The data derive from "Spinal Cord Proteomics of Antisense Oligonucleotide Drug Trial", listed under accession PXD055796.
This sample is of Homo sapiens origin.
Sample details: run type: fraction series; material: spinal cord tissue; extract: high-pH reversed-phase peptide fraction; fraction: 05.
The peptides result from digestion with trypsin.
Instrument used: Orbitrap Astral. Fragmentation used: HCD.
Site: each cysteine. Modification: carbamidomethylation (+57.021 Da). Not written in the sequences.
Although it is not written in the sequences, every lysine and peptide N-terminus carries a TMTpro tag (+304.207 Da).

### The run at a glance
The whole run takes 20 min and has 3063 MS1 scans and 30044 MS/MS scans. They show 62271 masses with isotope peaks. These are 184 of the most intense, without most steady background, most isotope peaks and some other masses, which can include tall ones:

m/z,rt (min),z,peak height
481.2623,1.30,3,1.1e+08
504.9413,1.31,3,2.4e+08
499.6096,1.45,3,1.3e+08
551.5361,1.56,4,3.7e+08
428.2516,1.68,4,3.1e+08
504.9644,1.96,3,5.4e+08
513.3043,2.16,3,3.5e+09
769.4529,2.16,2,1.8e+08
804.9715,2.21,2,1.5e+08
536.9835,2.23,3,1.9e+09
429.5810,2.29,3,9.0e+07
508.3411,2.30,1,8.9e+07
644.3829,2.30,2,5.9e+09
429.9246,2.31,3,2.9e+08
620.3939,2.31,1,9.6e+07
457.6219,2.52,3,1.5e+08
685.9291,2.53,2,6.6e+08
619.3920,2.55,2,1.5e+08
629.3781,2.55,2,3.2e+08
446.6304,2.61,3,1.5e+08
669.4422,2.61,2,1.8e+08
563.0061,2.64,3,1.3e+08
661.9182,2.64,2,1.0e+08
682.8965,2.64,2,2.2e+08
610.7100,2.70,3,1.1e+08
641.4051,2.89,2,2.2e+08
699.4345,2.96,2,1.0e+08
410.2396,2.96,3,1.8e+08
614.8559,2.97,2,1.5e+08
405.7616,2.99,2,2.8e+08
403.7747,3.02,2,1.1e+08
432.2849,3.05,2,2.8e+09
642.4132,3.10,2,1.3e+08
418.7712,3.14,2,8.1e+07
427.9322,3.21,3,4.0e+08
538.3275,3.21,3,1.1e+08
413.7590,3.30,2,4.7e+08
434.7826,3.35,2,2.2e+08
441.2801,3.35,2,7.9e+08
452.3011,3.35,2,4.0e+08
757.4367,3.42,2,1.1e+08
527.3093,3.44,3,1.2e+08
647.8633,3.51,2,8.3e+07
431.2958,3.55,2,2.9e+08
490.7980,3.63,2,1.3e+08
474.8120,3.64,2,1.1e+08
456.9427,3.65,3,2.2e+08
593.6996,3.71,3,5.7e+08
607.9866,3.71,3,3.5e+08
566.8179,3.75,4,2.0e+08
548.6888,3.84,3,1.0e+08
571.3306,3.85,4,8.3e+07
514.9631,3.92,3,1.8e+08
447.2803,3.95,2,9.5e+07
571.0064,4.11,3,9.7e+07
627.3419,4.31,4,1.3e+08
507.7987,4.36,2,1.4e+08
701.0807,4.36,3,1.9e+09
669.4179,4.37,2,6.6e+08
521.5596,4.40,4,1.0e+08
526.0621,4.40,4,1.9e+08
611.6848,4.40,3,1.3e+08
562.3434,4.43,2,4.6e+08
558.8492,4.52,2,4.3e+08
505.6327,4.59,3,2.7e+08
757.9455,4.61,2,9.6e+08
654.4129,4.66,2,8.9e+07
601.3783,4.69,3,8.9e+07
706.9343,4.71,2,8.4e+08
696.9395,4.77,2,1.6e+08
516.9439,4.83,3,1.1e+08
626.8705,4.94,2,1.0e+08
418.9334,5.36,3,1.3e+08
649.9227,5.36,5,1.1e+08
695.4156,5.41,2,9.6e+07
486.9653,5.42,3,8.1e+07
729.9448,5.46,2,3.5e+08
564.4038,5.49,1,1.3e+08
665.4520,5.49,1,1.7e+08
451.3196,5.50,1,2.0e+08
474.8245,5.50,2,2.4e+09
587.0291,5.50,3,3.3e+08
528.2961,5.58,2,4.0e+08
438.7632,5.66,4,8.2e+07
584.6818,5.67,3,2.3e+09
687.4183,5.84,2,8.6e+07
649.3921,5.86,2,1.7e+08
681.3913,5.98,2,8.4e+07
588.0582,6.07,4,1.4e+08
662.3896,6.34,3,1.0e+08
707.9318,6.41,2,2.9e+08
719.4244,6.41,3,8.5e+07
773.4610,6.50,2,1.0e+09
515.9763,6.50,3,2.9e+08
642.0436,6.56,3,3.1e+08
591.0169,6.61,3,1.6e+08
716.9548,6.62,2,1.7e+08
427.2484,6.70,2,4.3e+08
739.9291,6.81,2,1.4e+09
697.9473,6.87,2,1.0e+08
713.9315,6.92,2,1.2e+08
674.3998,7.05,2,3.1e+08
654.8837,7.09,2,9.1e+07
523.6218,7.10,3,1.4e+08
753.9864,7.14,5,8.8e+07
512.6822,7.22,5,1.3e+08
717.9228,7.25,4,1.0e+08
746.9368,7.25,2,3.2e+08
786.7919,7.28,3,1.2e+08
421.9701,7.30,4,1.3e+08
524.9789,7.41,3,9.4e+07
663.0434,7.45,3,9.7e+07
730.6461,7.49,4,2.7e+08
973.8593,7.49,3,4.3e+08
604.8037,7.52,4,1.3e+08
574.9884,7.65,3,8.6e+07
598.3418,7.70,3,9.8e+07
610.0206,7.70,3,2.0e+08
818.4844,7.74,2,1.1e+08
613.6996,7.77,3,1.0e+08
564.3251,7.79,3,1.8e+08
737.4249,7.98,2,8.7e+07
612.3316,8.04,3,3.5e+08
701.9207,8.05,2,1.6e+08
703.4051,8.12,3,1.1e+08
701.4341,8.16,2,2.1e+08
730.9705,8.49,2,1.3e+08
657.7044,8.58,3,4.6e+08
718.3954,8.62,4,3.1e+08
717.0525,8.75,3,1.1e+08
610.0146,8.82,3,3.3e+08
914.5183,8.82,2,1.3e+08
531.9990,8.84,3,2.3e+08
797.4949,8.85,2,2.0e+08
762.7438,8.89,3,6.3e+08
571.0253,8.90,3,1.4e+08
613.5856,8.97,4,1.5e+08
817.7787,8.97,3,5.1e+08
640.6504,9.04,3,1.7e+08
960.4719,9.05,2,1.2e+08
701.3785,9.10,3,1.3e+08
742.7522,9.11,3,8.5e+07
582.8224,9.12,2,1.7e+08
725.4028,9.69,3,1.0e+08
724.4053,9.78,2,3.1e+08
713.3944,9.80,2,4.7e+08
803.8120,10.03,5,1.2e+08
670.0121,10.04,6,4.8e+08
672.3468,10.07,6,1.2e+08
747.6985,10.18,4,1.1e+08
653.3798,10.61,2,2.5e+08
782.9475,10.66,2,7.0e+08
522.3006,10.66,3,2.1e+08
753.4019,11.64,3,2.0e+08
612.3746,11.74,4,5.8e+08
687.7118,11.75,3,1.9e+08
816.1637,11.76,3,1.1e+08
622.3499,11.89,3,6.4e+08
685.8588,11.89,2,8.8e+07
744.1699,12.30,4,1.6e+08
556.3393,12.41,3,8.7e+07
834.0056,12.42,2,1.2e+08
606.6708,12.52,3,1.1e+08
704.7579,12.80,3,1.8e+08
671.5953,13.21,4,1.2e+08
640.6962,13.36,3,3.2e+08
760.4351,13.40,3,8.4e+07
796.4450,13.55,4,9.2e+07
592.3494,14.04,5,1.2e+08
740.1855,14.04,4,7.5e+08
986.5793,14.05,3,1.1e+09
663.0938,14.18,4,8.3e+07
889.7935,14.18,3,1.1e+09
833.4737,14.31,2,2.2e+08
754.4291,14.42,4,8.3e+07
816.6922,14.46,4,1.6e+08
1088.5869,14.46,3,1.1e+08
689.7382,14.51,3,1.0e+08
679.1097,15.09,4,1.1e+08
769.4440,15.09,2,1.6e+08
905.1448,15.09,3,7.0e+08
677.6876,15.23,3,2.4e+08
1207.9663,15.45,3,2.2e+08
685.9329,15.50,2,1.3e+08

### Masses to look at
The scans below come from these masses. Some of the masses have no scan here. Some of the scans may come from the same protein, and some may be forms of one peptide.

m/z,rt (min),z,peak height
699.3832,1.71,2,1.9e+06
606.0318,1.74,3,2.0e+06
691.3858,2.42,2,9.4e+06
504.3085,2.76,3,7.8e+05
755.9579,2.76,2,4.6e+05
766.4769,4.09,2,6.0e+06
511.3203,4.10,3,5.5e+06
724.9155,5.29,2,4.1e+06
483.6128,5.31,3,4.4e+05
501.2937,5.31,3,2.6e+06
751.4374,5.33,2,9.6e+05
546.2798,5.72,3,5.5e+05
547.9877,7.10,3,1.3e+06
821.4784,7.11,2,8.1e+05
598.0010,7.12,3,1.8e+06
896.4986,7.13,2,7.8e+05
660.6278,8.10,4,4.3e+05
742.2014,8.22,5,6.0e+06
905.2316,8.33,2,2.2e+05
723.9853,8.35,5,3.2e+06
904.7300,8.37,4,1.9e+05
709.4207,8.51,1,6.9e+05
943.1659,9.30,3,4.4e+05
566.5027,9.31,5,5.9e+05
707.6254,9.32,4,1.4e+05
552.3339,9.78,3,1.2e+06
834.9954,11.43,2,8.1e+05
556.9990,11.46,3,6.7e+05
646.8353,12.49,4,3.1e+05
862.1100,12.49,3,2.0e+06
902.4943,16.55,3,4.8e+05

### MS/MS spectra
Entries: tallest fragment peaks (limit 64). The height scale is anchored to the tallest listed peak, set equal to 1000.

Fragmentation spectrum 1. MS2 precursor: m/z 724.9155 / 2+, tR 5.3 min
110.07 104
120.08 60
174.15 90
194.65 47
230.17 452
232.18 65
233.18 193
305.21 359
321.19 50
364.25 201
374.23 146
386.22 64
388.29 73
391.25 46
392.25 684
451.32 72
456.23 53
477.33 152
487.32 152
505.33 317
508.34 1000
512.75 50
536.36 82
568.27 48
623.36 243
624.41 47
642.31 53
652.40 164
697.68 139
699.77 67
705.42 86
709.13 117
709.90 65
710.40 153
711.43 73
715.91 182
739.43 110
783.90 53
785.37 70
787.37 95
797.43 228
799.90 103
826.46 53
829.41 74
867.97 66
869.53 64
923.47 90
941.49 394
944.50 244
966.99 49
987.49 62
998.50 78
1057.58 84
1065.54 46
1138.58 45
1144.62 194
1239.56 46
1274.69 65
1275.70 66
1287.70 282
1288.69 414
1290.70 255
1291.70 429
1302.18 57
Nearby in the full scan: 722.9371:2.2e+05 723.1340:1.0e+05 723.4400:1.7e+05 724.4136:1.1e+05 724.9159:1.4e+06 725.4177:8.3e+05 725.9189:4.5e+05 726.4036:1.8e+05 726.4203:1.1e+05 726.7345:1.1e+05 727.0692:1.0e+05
Fragment ions: 451.32 -> y1, 508.34 -> y2, 623.36 -> y3, 710.40 -> y4, 797.43 -> y5, 944.50 -> y6, 1057.58 -> y7, 392.25 -> b1, 505.33 -> b2, 652.40 -> b3, 739.43 -> b4, 826.46 -> b5, 941.49 -> b6, 998.50 -> b7, 487.32 -> b2-H2O, 923.47 -> b6-H2O, 364.25 -> a1, 477.33 -> a2, 624.41 -> a3, 711.43 -> a4, 715.91 -> parent-H2O++, 120.08 -> immonium F, 305.21 -> whole tag
Suggested sequence: SIFSSDGK (very strong, 99%)
Source protein: Tripartite motif-containing protein 2 (TRIM2, Q9C040)

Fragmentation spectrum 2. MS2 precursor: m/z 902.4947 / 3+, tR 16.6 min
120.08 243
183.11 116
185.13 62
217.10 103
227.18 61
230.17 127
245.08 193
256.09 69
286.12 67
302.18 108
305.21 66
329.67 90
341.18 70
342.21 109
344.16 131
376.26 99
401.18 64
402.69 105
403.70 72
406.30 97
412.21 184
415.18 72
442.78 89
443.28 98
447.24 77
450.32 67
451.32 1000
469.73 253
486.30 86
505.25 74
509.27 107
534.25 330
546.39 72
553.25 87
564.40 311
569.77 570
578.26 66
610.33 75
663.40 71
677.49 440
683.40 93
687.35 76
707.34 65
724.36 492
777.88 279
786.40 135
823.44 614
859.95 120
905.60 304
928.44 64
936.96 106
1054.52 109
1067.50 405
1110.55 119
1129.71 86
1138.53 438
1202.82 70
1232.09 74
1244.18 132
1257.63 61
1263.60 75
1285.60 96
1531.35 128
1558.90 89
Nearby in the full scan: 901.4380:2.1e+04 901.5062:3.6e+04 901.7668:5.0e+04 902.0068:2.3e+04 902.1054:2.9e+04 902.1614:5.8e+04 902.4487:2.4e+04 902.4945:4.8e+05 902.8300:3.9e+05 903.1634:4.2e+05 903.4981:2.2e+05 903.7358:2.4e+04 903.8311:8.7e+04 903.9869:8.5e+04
Fragment ions: 451.32 -> y1, 564.40 -> y2, 677.49 -> y3, 905.60 -> y5, 610.33 -> b3, 724.36 -> b4, 823.44 -> b5, 1067.50 -> b7, 1138.53 -> b8, 1285.60 -> b9, 546.39 -> y2-H2O, 707.34 -> b4-NH3, 1110.55 -> a8, 185.13 -> internal-LA, 227.18 -> internal-IL, 245.08 -> internal-DE, 415.18 -> internal-VDEA, 120.08 -> immonium F, 305.21 -> whole tag
Suggested sequence: SSMNVDEAFSSLARDILLK picked at isotope +1 (strong, 90%)
Source protein: Ras-related protein Rab-13 (RAB13, P51153)

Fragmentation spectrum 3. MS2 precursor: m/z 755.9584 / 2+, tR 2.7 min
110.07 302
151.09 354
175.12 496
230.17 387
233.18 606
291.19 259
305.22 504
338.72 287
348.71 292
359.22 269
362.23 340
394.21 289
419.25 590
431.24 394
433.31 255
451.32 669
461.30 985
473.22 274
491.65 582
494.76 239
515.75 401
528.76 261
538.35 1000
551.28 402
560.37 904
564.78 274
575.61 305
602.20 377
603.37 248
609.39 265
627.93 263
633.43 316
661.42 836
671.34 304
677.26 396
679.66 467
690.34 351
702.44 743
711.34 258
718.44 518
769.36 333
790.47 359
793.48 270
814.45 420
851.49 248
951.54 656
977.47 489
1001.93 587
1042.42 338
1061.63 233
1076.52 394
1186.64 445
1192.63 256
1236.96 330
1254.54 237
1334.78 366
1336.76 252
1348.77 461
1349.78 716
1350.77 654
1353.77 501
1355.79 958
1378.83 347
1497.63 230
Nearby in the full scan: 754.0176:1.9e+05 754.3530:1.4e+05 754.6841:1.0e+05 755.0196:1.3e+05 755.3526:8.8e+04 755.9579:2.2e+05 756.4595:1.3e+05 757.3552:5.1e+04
Fragment ions: 451.32 -> y1, 538.35 -> y2, 609.39 -> y3, 793.48 -> y5, 951.54 -> y7, 362.23 -> b1, 461.30 -> b2, 560.37 -> b3, 661.42 -> b4, 718.44 -> b5, 433.31 -> a2, 633.43 -> a4
Suggested sequence: GVVTGPSASK (very strong, 99%)
Source protein: BRO1 domain-containing protein BROX (BROX, Q5VW32)

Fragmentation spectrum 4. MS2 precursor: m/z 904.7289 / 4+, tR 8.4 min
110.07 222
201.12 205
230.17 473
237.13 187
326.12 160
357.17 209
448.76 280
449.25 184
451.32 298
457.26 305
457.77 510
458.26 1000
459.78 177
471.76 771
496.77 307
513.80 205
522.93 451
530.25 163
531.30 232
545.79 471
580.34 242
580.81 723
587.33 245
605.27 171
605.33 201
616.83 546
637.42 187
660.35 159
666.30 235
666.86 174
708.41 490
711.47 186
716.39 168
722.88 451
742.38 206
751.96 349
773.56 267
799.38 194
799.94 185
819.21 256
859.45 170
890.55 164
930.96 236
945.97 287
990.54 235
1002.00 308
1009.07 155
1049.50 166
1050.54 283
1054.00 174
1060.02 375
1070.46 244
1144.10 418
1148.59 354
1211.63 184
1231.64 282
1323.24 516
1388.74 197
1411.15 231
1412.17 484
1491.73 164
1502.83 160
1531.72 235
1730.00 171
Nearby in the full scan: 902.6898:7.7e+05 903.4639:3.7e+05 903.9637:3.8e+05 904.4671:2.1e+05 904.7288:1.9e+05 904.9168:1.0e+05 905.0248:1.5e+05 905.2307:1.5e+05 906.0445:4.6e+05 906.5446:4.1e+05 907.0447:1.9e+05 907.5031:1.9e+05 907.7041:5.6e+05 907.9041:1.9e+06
Fragment ions: 451.32 -> y1, 637.42 -> y3, 1388.74 -> y9, 580.34 -> b2, 708.41 -> b4, 471.76 -> b6++, 580.81 -> b8++, 1231.64 -> b9, 722.88 -> b11++, 357.17 -> internal-NEI, 110.07 -> immonium H
Suggested sequence: QFAGPHFAAVNSNNEIIITDFHNHSVK (strong, 90%)
Source protein: Tripartite motif-containing protein 2 (TRIM2, Q9C040)

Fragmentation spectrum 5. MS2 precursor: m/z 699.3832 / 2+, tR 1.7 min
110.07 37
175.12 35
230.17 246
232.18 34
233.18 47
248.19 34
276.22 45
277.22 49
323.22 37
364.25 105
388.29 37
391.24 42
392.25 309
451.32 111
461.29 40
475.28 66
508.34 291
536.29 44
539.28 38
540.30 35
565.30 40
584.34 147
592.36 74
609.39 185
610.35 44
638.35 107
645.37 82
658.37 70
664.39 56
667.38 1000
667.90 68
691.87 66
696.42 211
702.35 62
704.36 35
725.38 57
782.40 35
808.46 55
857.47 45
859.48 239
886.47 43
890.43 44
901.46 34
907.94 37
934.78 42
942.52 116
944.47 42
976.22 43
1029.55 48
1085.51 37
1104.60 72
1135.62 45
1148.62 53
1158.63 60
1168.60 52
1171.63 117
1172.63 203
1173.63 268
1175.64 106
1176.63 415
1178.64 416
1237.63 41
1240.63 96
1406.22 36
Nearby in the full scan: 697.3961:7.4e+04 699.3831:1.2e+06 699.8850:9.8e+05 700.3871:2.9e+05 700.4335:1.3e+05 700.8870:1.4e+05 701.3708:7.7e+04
Fragment ions: 451.32 -> y1, 508.34 -> y2, 609.39 -> y3, 696.42 -> y4, 859.48 -> y5, 392.25 -> b1, 539.28 -> b2, 702.35 -> b3, 890.43 -> b5, 592.36 -> y3-NH3, 942.52 -> y6-CH4SO, 475.28 -> b2-CH4SO, 725.38 -> b4-CH4SO, 364.25 -> a1, 667.38 -> parent-CH4SO++
Suggested sequence: SM(ox)YSTGK (very strong, 99%)
Source protein: Tripartite motif-containing protein 2 (TRIM2, Q9C040)

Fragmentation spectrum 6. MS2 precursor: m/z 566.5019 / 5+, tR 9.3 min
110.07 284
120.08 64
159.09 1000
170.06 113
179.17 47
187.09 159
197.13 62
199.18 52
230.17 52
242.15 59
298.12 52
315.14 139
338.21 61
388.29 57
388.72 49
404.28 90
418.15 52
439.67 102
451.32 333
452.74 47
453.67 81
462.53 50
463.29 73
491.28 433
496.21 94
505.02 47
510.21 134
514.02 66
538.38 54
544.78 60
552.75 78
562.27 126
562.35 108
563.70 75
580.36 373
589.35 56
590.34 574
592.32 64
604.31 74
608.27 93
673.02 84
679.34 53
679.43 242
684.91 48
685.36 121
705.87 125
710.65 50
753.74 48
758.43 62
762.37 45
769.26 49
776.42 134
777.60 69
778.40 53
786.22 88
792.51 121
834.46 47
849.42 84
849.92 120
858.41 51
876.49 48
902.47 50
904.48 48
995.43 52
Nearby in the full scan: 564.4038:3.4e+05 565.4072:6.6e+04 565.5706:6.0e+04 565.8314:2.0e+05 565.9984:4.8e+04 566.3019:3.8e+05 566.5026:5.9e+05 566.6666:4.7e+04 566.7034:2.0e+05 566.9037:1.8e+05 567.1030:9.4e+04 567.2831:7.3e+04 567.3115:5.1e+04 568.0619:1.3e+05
Fragment ions: 451.32 -> y1, 580.36 -> y2, 679.43 -> y3, 792.51 -> y4, 849.42 -> y12++, 604.31 -> y13+++, 491.28 -> b2, 590.34 -> b3, 776.42 -> b4, 904.48 -> b5, 778.40 -> b11++, 463.29 -> a2, 562.35 -> a3, 876.49 -> a5, 242.15 -> internal-QL, 315.14 -> internal-WQ, 110.07 -> immonium H, 159.09 -> immonium W, 849.92 -> y12++ 13C
Suggested sequence: GEVWQLLAGCHNNDHLVEK picked at isotope +1 (strong, 95%)
Source protein: Rab GTPase-activating protein 1 (RABGAP1, Q9Y3P9)

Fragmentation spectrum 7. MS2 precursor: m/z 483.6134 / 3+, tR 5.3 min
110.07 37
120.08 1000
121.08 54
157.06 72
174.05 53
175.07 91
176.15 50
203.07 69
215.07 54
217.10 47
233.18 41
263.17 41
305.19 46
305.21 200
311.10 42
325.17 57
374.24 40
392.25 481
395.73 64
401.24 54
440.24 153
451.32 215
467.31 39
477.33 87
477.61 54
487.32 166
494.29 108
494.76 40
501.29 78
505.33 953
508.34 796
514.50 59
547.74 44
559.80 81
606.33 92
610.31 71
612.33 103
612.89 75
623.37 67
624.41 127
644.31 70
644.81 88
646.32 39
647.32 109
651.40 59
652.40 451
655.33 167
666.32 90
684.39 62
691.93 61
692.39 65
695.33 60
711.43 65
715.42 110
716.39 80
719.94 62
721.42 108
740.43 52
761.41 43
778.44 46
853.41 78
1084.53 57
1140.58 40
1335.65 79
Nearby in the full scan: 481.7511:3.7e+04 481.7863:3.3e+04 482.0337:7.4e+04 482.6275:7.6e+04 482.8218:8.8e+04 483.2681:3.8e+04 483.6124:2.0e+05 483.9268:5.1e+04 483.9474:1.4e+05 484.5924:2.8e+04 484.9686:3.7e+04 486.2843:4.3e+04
Same neutral mass as scan 1, in a different charge state and at about the same time. Recurring here: scan 1's b1, b2, b3, y1, y2 and y3.
Fragment ions: 451.32 -> y1, 508.34 -> y2, 623.37 -> y3, 392.25 -> b1, 505.33 -> b2, 652.40 -> b3, 692.39 -> y4-H2O, 487.32 -> b2-H2O, 721.42 -> b4-H2O, 477.33 -> a2, 624.41 -> a3, 477.61 -> parent-H2O+++, 157.06 -> internal-SS-H2O, 175.07 -> internal-SS, 203.07 -> internal-SD, 120.08 -> immonium F, 305.21 -> whole tag
Suggested sequence: SIFSSDGK (very strong, 99%)
Source protein: Tripartite motif-containing protein 2 (TRIM2, Q9C040)

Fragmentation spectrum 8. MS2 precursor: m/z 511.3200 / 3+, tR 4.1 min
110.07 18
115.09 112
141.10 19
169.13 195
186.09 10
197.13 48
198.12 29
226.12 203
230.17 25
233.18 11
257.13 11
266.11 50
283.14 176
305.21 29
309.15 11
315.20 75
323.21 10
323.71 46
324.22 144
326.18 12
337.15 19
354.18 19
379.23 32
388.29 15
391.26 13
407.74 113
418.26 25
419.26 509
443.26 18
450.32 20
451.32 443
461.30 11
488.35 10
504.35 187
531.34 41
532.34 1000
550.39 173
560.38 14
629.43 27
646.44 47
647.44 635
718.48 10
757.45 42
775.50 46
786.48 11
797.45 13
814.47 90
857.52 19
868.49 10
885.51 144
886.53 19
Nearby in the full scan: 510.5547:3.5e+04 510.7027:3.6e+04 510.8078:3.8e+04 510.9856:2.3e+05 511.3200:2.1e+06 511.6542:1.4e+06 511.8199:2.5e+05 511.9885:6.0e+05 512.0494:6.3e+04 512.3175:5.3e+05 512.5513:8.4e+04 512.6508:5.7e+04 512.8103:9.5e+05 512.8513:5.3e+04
Fragment ions: 451.32 -> y1, 550.39 -> y2, 647.44 -> y3, 324.22 -> y3++, 718.48 -> y4, 775.50 -> y5, 419.26 -> b1, 532.34 -> b2, 757.45 -> b4, 814.47 -> b5, 885.51 -> b6, 629.43 -> y3-H2O, 886.53 -> y6-NH3, 797.45 -> b5-NH3, 868.49 -> b6-NH3, 391.26 -> a1, 504.35 -> a2, 857.52 -> a6, 169.13 -> internal-PV-CO, 186.09 -> internal-QG, 197.13 -> internal-PV, 198.12 -> internal-PQ-CO, 226.12 -> internal-PQ, 257.13 -> internal-QGA, 283.14 -> internal-PQG, 354.18 -> internal-PQGA, 305.21 -> whole tag
Suggested sequence: NIPQGAPVK (very strong, 99%)
Source protein: NAD(P) transhydrogenase, mitochondrial (NNT, Q13423)

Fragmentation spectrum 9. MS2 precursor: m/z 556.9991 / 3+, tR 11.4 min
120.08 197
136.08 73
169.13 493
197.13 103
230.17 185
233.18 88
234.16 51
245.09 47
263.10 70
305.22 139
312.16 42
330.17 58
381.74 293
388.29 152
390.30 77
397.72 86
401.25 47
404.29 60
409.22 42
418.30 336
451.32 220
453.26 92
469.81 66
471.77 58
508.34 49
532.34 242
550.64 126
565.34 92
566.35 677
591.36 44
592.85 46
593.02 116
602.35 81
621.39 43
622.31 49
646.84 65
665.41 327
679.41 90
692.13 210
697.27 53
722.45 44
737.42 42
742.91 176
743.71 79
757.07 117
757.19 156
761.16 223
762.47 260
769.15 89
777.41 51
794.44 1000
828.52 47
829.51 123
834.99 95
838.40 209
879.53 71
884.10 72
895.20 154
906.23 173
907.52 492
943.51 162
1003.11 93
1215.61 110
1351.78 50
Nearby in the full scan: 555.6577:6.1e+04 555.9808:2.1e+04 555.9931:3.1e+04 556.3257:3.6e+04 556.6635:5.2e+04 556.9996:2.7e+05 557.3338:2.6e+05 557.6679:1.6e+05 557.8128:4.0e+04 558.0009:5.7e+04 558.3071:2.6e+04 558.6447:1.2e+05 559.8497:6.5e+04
Fragment ions: 451.32 -> y1, 566.35 -> y2, 665.41 -> y3, 762.47 -> y4, 381.74 -> y4++, 418.30 -> b1, 532.34 -> b2, 679.41 -> b3, 794.44 -> b4, 907.52 -> b5, 777.41 -> b4-NH3, 390.30 -> a1, 834.99 -> parent++, 169.13 -> internal-PV-CO, 197.13 -> internal-PV, 263.10 -> internal-FD, 312.16 -> internal-PVD, 120.08 -> immonium F, 305.22 -> whole tag
Suggested sequence: INFDLPVDK (very strong, 99%)
Source protein: ATP-dependent RNA helicase DDX19A (DDX19A, Q9NUU7) (or a close relative)

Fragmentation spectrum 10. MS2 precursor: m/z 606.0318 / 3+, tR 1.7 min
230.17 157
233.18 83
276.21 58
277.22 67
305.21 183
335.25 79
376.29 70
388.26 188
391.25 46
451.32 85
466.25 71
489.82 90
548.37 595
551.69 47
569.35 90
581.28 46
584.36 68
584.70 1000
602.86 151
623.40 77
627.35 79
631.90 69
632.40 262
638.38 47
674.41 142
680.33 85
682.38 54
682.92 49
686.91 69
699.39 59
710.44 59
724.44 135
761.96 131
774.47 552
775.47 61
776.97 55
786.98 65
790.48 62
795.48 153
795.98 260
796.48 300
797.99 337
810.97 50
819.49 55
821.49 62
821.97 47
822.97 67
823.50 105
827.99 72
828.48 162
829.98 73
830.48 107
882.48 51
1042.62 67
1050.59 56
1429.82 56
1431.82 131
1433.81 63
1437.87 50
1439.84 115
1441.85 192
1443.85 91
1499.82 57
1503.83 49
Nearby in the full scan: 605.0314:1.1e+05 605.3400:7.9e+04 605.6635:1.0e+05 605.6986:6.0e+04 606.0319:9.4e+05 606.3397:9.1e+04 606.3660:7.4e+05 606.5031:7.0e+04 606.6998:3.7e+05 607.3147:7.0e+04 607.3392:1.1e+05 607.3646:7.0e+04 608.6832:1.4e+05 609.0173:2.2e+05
Fragment ions: 451.32 -> y1, 548.37 -> y2, 774.47 -> y4, 632.40 -> y6++, 682.92 -> y7++, 1042.62 -> b4, 623.40 -> y6-H2O++, 674.41 -> y7-NH3++, 584.70 -> parent-CH4SO+++, 305.21 -> whole tag
Suggested sequence: M(ox)TGKPEPK (moderate, 70%); or other (very weak, 30%)
Source protein: 5'-nucleotidase domain-containing protein 1 (NT5DC1, Q5TFE4), if the peptide is right

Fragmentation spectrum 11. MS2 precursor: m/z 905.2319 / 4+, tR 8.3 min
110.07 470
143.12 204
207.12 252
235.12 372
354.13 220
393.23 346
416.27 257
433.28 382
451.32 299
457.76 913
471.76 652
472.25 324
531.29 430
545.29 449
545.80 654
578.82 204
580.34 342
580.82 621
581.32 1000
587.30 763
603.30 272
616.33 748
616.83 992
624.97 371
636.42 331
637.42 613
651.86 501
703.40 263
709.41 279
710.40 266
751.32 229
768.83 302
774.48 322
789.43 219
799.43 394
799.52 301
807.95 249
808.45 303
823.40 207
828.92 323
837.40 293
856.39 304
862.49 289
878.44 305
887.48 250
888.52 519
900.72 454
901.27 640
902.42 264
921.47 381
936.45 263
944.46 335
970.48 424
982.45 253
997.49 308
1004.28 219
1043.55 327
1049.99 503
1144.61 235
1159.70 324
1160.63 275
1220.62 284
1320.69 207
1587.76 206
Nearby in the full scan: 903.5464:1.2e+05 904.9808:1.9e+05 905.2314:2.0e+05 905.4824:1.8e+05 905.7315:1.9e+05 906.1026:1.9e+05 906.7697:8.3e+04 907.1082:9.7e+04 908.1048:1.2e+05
Fragment ions: 451.32 -> y1, 637.42 -> y3, 774.48 -> y4, 888.52 -> y5, 807.95 -> y11++, 433.28 -> b1, 580.34 -> b2, 471.76 -> b6++, 545.29 -> b7++, 1160.63 -> b8, 580.82 -> b8++, 616.33 -> b9++, 799.43 -> y11-NH3++, 936.45 -> b15-NH3++, 110.07 -> immonium H, 545.80 -> b7++ 13C, 581.32 -> b8++ 13C, 616.83 -> b9++ 13C, 808.45 -> y11++ 13C
Suggested sequence: QFAGPHFAAVNSNNEIIITDFHNHSVK picked at isotope +2 (strong, 90%)
Source protein: Tripartite motif-containing protein 2 (TRIM2, Q9C040)

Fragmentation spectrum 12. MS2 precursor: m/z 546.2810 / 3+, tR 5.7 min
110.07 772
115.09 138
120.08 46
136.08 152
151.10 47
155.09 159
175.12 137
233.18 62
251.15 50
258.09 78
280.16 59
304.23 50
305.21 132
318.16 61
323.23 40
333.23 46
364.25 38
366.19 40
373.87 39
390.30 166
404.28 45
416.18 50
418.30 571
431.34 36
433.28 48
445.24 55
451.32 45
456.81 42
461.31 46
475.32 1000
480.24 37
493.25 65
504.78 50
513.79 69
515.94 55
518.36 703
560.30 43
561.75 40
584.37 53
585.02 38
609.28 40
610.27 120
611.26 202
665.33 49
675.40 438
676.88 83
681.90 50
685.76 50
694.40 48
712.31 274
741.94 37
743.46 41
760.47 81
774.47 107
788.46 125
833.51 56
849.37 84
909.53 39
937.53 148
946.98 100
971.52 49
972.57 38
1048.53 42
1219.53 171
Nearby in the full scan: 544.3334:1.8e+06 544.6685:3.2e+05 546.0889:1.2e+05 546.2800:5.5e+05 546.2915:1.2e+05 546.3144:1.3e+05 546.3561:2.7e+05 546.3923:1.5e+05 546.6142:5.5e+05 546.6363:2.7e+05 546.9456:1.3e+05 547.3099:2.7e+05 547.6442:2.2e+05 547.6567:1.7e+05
Fragment ions: 175.12 -> y1, 611.26 -> y4, 712.31 -> y5, 849.37 -> y6, 561.75 -> y8++, 1219.53 -> y9, 610.27 -> y9++, 418.30 -> b1, 788.46 -> b4, 513.79 -> b6++, 416.18 -> y6-H2O++, 504.78 -> b6-H2O++, 390.30 -> a1, 760.47 -> a4, 609.28 -> internal-PCLHT, 110.07 -> immonium H, 120.08 -> immonium F, 305.21 -> whole tag
Suggested sequence: LPCLHTFCER (very strong, 99%)
Source protein: Tripartite motif-containing protein 2 (TRIM2, Q9C040) (or a close relative)

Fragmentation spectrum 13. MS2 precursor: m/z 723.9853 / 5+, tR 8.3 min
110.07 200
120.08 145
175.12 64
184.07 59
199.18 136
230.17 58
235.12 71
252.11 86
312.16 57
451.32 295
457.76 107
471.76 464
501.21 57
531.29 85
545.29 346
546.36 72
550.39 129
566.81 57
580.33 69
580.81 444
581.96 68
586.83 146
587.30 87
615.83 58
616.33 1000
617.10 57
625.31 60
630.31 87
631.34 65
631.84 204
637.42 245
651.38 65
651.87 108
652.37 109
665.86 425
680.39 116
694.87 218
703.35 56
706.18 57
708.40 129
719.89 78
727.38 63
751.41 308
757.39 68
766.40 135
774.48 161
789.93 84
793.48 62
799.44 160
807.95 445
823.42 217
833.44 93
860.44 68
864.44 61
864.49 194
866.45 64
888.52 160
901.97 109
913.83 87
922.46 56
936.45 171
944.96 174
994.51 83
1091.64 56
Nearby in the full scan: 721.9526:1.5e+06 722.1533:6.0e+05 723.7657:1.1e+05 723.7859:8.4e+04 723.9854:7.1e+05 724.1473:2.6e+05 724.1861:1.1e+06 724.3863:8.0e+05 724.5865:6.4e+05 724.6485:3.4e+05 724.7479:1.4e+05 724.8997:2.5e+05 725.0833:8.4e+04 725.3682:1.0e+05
The same neutral mass as scan 4, at another charge and at about the same time. Recurring here: scan 4's b4, b6++, b8++, y1 and y3.
Fragment ions: 451.32 -> y1, 550.39 -> y2, 637.42 -> y3, 774.48 -> y4, 888.52 -> y5, 586.83 -> y7++, 694.87 -> y9++, 751.41 -> y10++, 807.95 -> y11++, 864.49 -> y12++, 651.38 -> b3, 708.40 -> b4, 471.76 -> b6++, 545.29 -> b7++, 580.81 -> b8++, 616.33 -> b9++, 665.86 -> b10++, 766.40 -> b12++, 823.42 -> b13++, 944.96 -> b15++, 799.44 -> y11-NH3++, 757.39 -> b12-H2O++, 936.45 -> b15-NH3++, 235.12 -> internal-PH, 252.11 -> internal-HN, 501.21 -> internal-TDFH, 110.07 -> immonium H, 120.08 -> immonium F
Suggested sequence: QFAGPHFAAVNSNNEIIITDFHNHSVK (very strong, 98%)
Source protein: Tripartite motif-containing protein 2 (TRIM2, Q9C040)

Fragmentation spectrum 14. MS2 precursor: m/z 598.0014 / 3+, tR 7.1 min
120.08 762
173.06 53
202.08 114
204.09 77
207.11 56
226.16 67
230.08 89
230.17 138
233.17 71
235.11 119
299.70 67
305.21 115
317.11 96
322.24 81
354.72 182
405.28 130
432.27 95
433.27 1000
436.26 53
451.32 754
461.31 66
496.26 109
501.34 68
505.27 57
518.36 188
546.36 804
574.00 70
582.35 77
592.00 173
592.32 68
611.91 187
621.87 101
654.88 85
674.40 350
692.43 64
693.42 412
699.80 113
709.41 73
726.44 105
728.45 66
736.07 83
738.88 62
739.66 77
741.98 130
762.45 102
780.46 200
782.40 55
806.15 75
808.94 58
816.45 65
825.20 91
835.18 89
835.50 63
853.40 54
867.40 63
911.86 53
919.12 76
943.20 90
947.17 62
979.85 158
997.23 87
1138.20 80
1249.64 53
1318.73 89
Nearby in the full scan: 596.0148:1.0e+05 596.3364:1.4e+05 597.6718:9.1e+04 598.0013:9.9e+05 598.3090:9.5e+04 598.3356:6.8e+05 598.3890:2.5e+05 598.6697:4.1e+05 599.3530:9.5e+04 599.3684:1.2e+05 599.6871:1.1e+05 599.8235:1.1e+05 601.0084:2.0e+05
Fragment ions: 451.32 -> y1, 226.16 -> y1++, 299.70 -> y2++, 726.44 -> y3, 433.27 -> b1, 546.36 -> b2, 693.42 -> b3, 780.46 -> b4, 709.41 -> y3-NH3, 762.45 -> b4-H2O, 405.28 -> a1, 518.36 -> a2, 592.00 -> parent-H2O+++, 592.32 -> parent-NH3+++, 173.06 -> internal-DG, 207.11 -> internal-FS-CO, 230.08 -> internal-ND, 235.11 -> internal-FS, 317.11 -> internal-SND, 120.08 -> immonium F, 305.21 -> whole tag
Suggested sequence: QIFSNDGQFK (very strong, 99%)
Source protein: Tripartite motif-containing protein 2 (TRIM2, Q9C040)

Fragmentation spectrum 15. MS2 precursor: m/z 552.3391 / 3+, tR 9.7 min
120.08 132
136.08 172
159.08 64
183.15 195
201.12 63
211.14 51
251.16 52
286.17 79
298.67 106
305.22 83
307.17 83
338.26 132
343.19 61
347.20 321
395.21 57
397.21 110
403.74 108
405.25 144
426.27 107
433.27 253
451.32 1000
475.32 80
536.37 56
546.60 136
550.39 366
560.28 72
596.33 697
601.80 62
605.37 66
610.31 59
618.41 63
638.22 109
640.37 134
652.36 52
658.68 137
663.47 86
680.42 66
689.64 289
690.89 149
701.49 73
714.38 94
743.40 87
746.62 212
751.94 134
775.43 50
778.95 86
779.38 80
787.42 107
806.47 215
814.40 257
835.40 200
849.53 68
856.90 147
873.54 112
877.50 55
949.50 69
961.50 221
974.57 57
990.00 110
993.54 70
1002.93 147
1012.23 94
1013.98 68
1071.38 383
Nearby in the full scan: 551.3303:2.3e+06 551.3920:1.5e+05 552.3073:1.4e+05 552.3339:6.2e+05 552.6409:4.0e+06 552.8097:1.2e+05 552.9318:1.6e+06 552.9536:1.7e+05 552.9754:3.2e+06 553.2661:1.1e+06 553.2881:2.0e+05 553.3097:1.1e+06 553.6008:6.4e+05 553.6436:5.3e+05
Fragment ions: 451.32 -> y1, 550.39 -> y2, 663.47 -> y3, 849.53 -> y5, 433.27 -> b1, 596.33 -> b2, 806.47 -> b4, 877.50 -> b5, 397.21 -> internal-PIAD, 136.08 -> immonium Y, 305.22 -> whole tag
Suggested sequence: QYPIADLVK (very strong, 99%)
Source protein: NAD(P) transhydrogenase, mitochondrial (NNT, Q13423)

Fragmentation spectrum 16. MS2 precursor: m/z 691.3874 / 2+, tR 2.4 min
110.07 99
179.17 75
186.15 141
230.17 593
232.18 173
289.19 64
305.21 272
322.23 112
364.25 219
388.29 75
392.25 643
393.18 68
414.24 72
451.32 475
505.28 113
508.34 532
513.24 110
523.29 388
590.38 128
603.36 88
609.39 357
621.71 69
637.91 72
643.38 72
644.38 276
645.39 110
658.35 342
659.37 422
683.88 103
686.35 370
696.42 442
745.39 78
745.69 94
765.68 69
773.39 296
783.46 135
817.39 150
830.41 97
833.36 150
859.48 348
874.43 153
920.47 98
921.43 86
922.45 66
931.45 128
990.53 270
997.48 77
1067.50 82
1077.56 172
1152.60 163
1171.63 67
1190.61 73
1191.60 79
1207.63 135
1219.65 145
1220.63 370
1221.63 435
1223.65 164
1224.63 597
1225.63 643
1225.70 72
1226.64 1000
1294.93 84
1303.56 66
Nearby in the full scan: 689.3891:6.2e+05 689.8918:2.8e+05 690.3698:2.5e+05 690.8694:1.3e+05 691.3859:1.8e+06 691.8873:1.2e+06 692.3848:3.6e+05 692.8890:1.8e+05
Against scan 5, the neutral mass is about 15.99 Da lighter. Shared peaks include that scan's b1, y1, y2, y3, y4 and y5. Shifted by that mass: that scan's b2 to 523.29, b3 to 686.35, b5 to 874.43.
Fragment ions: 451.32 -> y1, 508.34 -> y2, 609.39 -> y3, 696.42 -> y4, 859.48 -> y5, 990.53 -> y6, 392.25 -> b1, 523.29 -> b2, 686.35 -> b3, 773.39 -> b4, 874.43 -> b5, 931.45 -> b6, 505.28 -> b2-H2O, 364.25 -> a1, 658.35 -> a3, 745.39 -> a4, 305.21 -> whole tag
Suggested sequence: SMYSTGK (very strong, 99%)
Source protein: Tripartite motif-containing protein 2 (TRIM2, Q9C040)

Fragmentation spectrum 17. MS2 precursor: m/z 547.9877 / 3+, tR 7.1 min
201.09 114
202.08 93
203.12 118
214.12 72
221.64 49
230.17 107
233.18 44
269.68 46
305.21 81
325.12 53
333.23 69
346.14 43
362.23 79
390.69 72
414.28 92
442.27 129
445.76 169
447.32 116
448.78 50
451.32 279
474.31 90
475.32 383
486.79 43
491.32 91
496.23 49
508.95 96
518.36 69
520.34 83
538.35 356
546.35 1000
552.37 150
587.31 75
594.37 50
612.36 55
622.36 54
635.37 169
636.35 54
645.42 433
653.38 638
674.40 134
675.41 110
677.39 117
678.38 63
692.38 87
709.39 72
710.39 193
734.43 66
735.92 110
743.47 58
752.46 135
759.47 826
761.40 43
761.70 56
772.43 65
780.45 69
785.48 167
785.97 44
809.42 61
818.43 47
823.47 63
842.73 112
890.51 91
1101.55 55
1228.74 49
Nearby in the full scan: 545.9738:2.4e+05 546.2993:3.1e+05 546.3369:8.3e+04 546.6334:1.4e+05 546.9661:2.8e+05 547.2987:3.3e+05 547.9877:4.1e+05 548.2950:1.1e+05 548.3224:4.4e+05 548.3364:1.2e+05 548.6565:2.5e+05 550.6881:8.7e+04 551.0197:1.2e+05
Fragment ions: 451.32 -> y1, 538.35 -> y2, 269.68 -> y2++, 653.38 -> y3, 752.46 -> y4, 362.23 -> b1, 475.32 -> b2, 546.35 -> b3, 645.42 -> b4, 759.47 -> b5, 890.51 -> b6, 520.34 -> y2-H2O, 635.37 -> y3-H2O, 636.35 -> y3-NH3, 734.43 -> y4-H2O, 447.32 -> a2, 518.36 -> a3, 214.12 -> internal-VN, 346.14 -> internal-MVD, 305.21 -> whole tag
Suggested sequence: GLAVNMVDSK (very strong, 99%)
Source protein: ATP-dependent RNA helicase DDX19A (DDX19A, Q9NUU7) (or a close relative)

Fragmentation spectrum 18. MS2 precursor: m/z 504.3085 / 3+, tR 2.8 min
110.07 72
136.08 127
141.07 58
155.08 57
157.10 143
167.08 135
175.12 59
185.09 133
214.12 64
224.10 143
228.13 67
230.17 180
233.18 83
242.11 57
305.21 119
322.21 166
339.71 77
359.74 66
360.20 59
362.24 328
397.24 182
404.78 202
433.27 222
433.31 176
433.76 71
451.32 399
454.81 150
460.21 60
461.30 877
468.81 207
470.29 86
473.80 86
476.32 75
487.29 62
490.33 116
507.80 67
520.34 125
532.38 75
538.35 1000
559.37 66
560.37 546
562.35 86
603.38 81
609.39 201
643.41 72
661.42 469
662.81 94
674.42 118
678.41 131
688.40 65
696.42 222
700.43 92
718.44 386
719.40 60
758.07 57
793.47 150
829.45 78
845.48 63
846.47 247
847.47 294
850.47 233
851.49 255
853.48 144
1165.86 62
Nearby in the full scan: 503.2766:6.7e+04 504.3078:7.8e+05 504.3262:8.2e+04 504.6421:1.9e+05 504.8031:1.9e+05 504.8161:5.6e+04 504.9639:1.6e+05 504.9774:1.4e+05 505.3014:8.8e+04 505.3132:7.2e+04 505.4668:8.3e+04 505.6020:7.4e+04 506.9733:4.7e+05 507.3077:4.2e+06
Same neutral mass as scan 3, at another charge and at about the same time. The peaks in common include scan 3's b2, b3, b4, b5, y1, y2, y3 and y5.
Fragment ions: 451.32 -> y1, 538.35 -> y2, 609.39 -> y3, 696.42 -> y4, 793.47 -> y5, 397.24 -> y5++, 362.24 -> b1, 461.30 -> b2, 560.37 -> b3, 661.42 -> b4, 718.44 -> b5, 520.34 -> y2-H2O, 678.41 -> y4-H2O, 339.71 -> y4-H2O++, 643.41 -> b4-H2O, 700.43 -> b5-H2O, 433.31 -> a2, 532.38 -> a3, 155.08 -> internal-GP, 157.10 -> internal-PS-CO, 167.08 -> internal-PS-H2O, 185.09 -> internal-PS, 224.10 -> internal-GPS-H2O, 242.11 -> internal-GPS, 305.21 -> whole tag
Suggested sequence: GVVTGPSASK (very strong, 99%)
Source protein: BRO1 domain-containing protein BROX (BROX, Q5VW32)

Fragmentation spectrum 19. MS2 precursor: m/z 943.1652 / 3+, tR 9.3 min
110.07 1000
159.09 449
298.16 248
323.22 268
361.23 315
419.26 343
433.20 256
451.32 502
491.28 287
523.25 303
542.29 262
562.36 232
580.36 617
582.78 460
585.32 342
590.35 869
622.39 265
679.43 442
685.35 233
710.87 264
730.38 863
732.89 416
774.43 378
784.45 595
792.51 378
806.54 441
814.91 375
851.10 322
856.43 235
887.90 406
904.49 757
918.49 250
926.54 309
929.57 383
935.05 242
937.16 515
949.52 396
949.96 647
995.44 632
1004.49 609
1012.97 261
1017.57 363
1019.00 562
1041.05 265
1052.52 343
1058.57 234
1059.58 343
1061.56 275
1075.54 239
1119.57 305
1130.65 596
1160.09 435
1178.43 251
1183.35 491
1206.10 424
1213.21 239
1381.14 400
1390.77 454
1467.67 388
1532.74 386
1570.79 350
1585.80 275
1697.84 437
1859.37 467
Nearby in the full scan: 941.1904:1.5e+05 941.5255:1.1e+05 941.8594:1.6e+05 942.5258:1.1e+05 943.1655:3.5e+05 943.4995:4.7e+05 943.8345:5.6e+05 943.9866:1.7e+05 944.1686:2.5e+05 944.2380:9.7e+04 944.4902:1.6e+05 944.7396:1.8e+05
Fragment ions: 451.32 -> y1, 580.36 -> y2, 679.43 -> y3, 792.51 -> y4, 929.57 -> y5, 1697.84 -> y12, 1119.57 -> y16++, 590.35 -> b3, 904.49 -> b5, 1017.57 -> b6, 1130.65 -> b7, 949.96 -> b14++, 1160.09 -> y17-H2O++, 937.16 -> parent-H2O+++, 110.07 -> immonium H, 159.09 -> immonium W
Suggested sequence: GEVWQLLAGCHNNDHLVEK (very strong, 99%)
Source protein: Rab GTPase-activating protein 1 (RABGAP1, Q9Y3P9)

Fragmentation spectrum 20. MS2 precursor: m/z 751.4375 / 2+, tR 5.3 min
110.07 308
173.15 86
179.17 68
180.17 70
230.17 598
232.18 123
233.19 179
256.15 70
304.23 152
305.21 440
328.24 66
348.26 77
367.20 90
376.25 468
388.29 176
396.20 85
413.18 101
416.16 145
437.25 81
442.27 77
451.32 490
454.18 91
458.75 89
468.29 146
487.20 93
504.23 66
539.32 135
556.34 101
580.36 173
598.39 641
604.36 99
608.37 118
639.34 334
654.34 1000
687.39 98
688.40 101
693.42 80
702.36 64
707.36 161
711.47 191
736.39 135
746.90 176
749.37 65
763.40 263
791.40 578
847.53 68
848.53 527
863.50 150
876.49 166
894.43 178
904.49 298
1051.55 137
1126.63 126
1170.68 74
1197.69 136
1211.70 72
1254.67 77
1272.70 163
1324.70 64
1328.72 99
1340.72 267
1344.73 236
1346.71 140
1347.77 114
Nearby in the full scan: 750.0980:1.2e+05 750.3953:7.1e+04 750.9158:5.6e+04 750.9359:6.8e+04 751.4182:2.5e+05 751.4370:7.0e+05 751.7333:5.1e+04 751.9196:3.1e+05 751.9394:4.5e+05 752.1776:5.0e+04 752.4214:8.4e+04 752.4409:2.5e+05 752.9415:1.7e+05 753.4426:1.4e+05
Fragment ions: 451.32 -> y1, 598.39 -> y2, 711.47 -> y3, 848.53 -> y4, 1126.63 -> y6, 376.25 -> b1, 539.32 -> b2, 654.34 -> b3, 791.40 -> b4, 396.20 -> b4++, 904.49 -> b5, 1051.55 -> b6, 348.26 -> a1, 763.40 -> a4, 876.49 -> a5, 416.16 -> internal-YDH, 110.07 -> immonium H, 305.21 -> whole tag
Suggested sequence: AYDHLFK (very strong, 99%)
Source protein: Ras-related protein Rab-13 (RAB13, P51153)

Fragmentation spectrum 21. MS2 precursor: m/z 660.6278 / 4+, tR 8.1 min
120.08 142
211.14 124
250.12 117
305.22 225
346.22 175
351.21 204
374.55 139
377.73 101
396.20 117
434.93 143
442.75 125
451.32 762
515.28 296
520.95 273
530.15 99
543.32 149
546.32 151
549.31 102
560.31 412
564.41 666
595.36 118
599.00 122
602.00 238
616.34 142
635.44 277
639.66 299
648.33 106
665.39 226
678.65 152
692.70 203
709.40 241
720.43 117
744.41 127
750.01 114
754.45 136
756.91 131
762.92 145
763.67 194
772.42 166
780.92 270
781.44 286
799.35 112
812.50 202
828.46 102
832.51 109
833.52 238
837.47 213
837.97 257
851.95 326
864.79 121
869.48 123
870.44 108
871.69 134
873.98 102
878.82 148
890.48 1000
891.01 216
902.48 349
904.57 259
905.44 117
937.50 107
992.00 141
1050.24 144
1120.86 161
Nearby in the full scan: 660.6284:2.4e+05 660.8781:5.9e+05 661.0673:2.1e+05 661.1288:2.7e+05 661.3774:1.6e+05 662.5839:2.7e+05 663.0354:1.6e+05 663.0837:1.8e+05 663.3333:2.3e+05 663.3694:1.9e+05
Fragment ions: 451.32 -> y1, 564.41 -> y2, 635.44 -> y3, 754.45 -> b4, 377.73 -> b4++, 560.31 -> b7++, 665.39 -> b9++, 780.92 -> b12++, 520.95 -> b12+++, 837.47 -> b13++, 937.50 -> b15++, 692.70 -> b17+++, 772.42 -> b12-NH3++, 828.46 -> b13-H2O++, 305.22 -> whole tag, 837.97 -> b13++ 13C
Suggested sequence: QALHEVHPISSGLEAMALK (very strong, 99%)
Source protein: E3 ubiquitin-protein ligase CBL (CBL, P22681)

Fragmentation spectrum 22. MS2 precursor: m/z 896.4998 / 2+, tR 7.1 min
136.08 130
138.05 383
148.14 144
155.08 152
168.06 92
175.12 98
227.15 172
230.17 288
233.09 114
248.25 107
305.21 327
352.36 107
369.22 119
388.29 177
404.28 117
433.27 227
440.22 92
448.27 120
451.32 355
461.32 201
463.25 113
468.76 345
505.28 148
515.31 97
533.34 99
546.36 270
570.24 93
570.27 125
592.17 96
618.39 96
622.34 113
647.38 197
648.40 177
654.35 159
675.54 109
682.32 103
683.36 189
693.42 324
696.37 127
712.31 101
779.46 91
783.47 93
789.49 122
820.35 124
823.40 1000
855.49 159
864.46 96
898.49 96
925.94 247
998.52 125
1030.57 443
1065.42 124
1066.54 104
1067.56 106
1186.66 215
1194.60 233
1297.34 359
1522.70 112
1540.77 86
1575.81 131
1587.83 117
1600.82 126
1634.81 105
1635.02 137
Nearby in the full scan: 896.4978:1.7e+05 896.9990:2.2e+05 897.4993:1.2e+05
The same neutral mass as scan 14, in a different charge state and at about the same time. Shared peaks include that scan's b1, b2, b3 and y1.
Fragment ions: 451.32 -> y1, 783.47 -> y4, 898.49 -> y5, 433.27 -> b1, 546.36 -> b2, 693.42 -> b3, 1066.54 -> b7, 1194.60 -> b8, 305.21 -> whole tag
Suggested sequence: QIFSNDGQFK (very strong, 99%)
Source protein: Tripartite motif-containing protein 2 (TRIM2, Q9C040)

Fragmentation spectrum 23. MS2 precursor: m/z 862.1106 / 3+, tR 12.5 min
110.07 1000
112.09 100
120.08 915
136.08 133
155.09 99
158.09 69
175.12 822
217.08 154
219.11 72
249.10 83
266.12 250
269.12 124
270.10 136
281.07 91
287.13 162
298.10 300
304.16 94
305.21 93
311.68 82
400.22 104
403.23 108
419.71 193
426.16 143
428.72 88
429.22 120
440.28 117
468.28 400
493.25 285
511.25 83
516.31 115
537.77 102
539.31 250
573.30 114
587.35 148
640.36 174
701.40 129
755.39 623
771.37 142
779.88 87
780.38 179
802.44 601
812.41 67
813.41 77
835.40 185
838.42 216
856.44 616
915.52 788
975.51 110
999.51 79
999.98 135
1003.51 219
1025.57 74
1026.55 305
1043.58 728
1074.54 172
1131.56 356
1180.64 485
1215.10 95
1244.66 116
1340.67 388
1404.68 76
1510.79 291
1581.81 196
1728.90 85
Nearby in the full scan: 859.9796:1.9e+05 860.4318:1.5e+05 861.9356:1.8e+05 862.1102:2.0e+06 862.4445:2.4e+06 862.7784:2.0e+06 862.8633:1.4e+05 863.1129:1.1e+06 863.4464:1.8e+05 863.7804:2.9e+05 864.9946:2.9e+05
Fragment ions: 175.12 -> y1, 304.16 -> y2, 403.23 -> y3, 516.31 -> y4, 587.35 -> y5, 701.40 -> y6, 802.44 -> y7, 915.52 -> y8, 1043.58 -> y9, 1180.64 -> y10, 1340.67 -> y11, 1510.79 -> y13, 1581.81 -> y14, 468.28 -> b1, 539.31 -> b2, 640.36 -> b3, 755.39 -> b4, 856.44 -> b5, 1003.51 -> b6, 1074.54 -> b7, 1131.56 -> b8, 1244.66 -> b9, 1404.68 -> b10, 771.37 -> b11++, 835.40 -> b12++, 158.09 -> y1-NH3, 287.13 -> y2-NH3, 1025.57 -> y9-H2O, 1026.55 -> y9-NH3, 838.42 -> b5-H2O, 440.28 -> a1, 975.51 -> a6, 217.08 -> internal-TD, 219.11 -> internal-FA, 266.12 -> internal-HQ, 270.10 -> internal-CH-CO, 298.10 -> internal-CH, 400.22 -> internal-LTNA, 426.16 -> internal-CHQ, 110.07 -> immonium H, 112.09 -> immonium R-NH3, 120.08 -> immonium F, 136.08 -> immonium Y, 305.21 -> whole tag
Suggested sequence: YATDTFAGLCHQLTNALVER (very strong, 99%)
Source protein: COP9 signalosome complex subunit 3 (COPS3, Q9UNS2)

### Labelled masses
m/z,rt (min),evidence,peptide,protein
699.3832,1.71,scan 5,SM(ox)YSTGK,TRIM2
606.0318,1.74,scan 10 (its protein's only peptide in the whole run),M(ox)TGKPEPK (uncertain),"NT5DC1, if the peptide is right (rests on one peptide)"
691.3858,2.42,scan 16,SMYSTGK,TRIM2
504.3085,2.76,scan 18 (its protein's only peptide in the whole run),GVVTGPSASK,BROX (rests on one peptide)
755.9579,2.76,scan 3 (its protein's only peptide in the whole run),GVVTGPSASK,BROX (rests on one peptide)
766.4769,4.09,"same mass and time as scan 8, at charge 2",NIPQGAPVK,NNT
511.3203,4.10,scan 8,NIPQGAPVK,NNT
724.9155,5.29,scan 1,SIFSSDGK,TRIM2
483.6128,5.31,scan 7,SIFSSDGK,TRIM2
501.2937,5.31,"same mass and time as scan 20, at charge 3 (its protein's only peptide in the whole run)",AYDHLFK,RAB13 (rests on one peptide)
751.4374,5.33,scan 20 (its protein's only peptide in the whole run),AYDHLFK,RAB13 (rests on one peptide)
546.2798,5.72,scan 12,LPCLHTFCER,TRIM2 (or a close relative)
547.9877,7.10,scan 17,GLAVNMVDSK,DDX19A (or a close relative)
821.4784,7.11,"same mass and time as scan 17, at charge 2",GLAVNMVDSK,DDX19A (or a close relative)
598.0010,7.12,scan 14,QIFSNDGQFK,TRIM2
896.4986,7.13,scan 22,QIFSNDGQFK,TRIM2
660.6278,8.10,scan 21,QALHEVHPISSGLEAMALK,CBL
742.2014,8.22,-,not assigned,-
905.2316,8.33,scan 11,QFAGPHFAAVNSNNEIIITDFHNHSVK picked at isotope +2,TRIM2
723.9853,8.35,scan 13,QFAGPHFAAVNSNNEIIITDFHNHSVK,TRIM2
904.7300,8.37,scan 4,QFAGPHFAAVNSNNEIIITDFHNHSVK,TRIM2
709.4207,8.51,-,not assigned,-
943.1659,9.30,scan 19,GEVWQLLAGCHNNDHLVEK,RABGAP1
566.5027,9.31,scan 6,GEVWQLLAGCHNNDHLVEK picked at isotope +1,RABGAP1
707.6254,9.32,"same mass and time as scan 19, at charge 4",GEVWQLLAGCHNNDHLVEK,RABGAP1
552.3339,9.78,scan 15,QYPIADLVK,NNT
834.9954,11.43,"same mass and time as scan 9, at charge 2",INFDLPVDK,DDX19A (or a close relative)
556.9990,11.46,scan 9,INFDLPVDK,DDX19A (or a close relative)
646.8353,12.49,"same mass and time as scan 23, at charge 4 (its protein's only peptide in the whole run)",YATDTFAGLCHQLTNALVER,COPS3 (rests on one peptide)
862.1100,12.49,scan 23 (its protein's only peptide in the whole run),YATDTFAGLCHQLTNALVER,COPS3 (rests on one peptide)
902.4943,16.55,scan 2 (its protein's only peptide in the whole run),SSMNVDEAFSSLARDILLK picked at isotope +1,RAB13 (rests on one peptide)

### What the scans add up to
- Scans 1, 4, 5, 7, 11, 12, 13, 14, 16 and 22: 5 peptides of Tripartite motif-containing protein 2 (TRIM2, Q9C040). These scans cover residues 36-45, 456-462, 511-520, 558-565 and 621-647 of its 744 residues. 1 of the peptides could also come from a close relative.
- Scans 2 and 20: 2 peptides of Ras-related protein Rab-13 (RAB13, P51153). These scans cover residues 4-10 and 154-172 of its 203 residues.
- Scans 8 and 15: 2 peptides of NAD(P) transhydrogenase, mitochondrial (NNT, Q13423). These scans cover residues 443-451 and 941-949 of its 1086 residues.
- Scans 9 and 17: 2 peptides of ATP-dependent RNA helicase DDX19A (DDX19A, Q9NUU7). These scans cover residues 405-413 and 436-445 of its 478 residues. Each could also come from a close relative.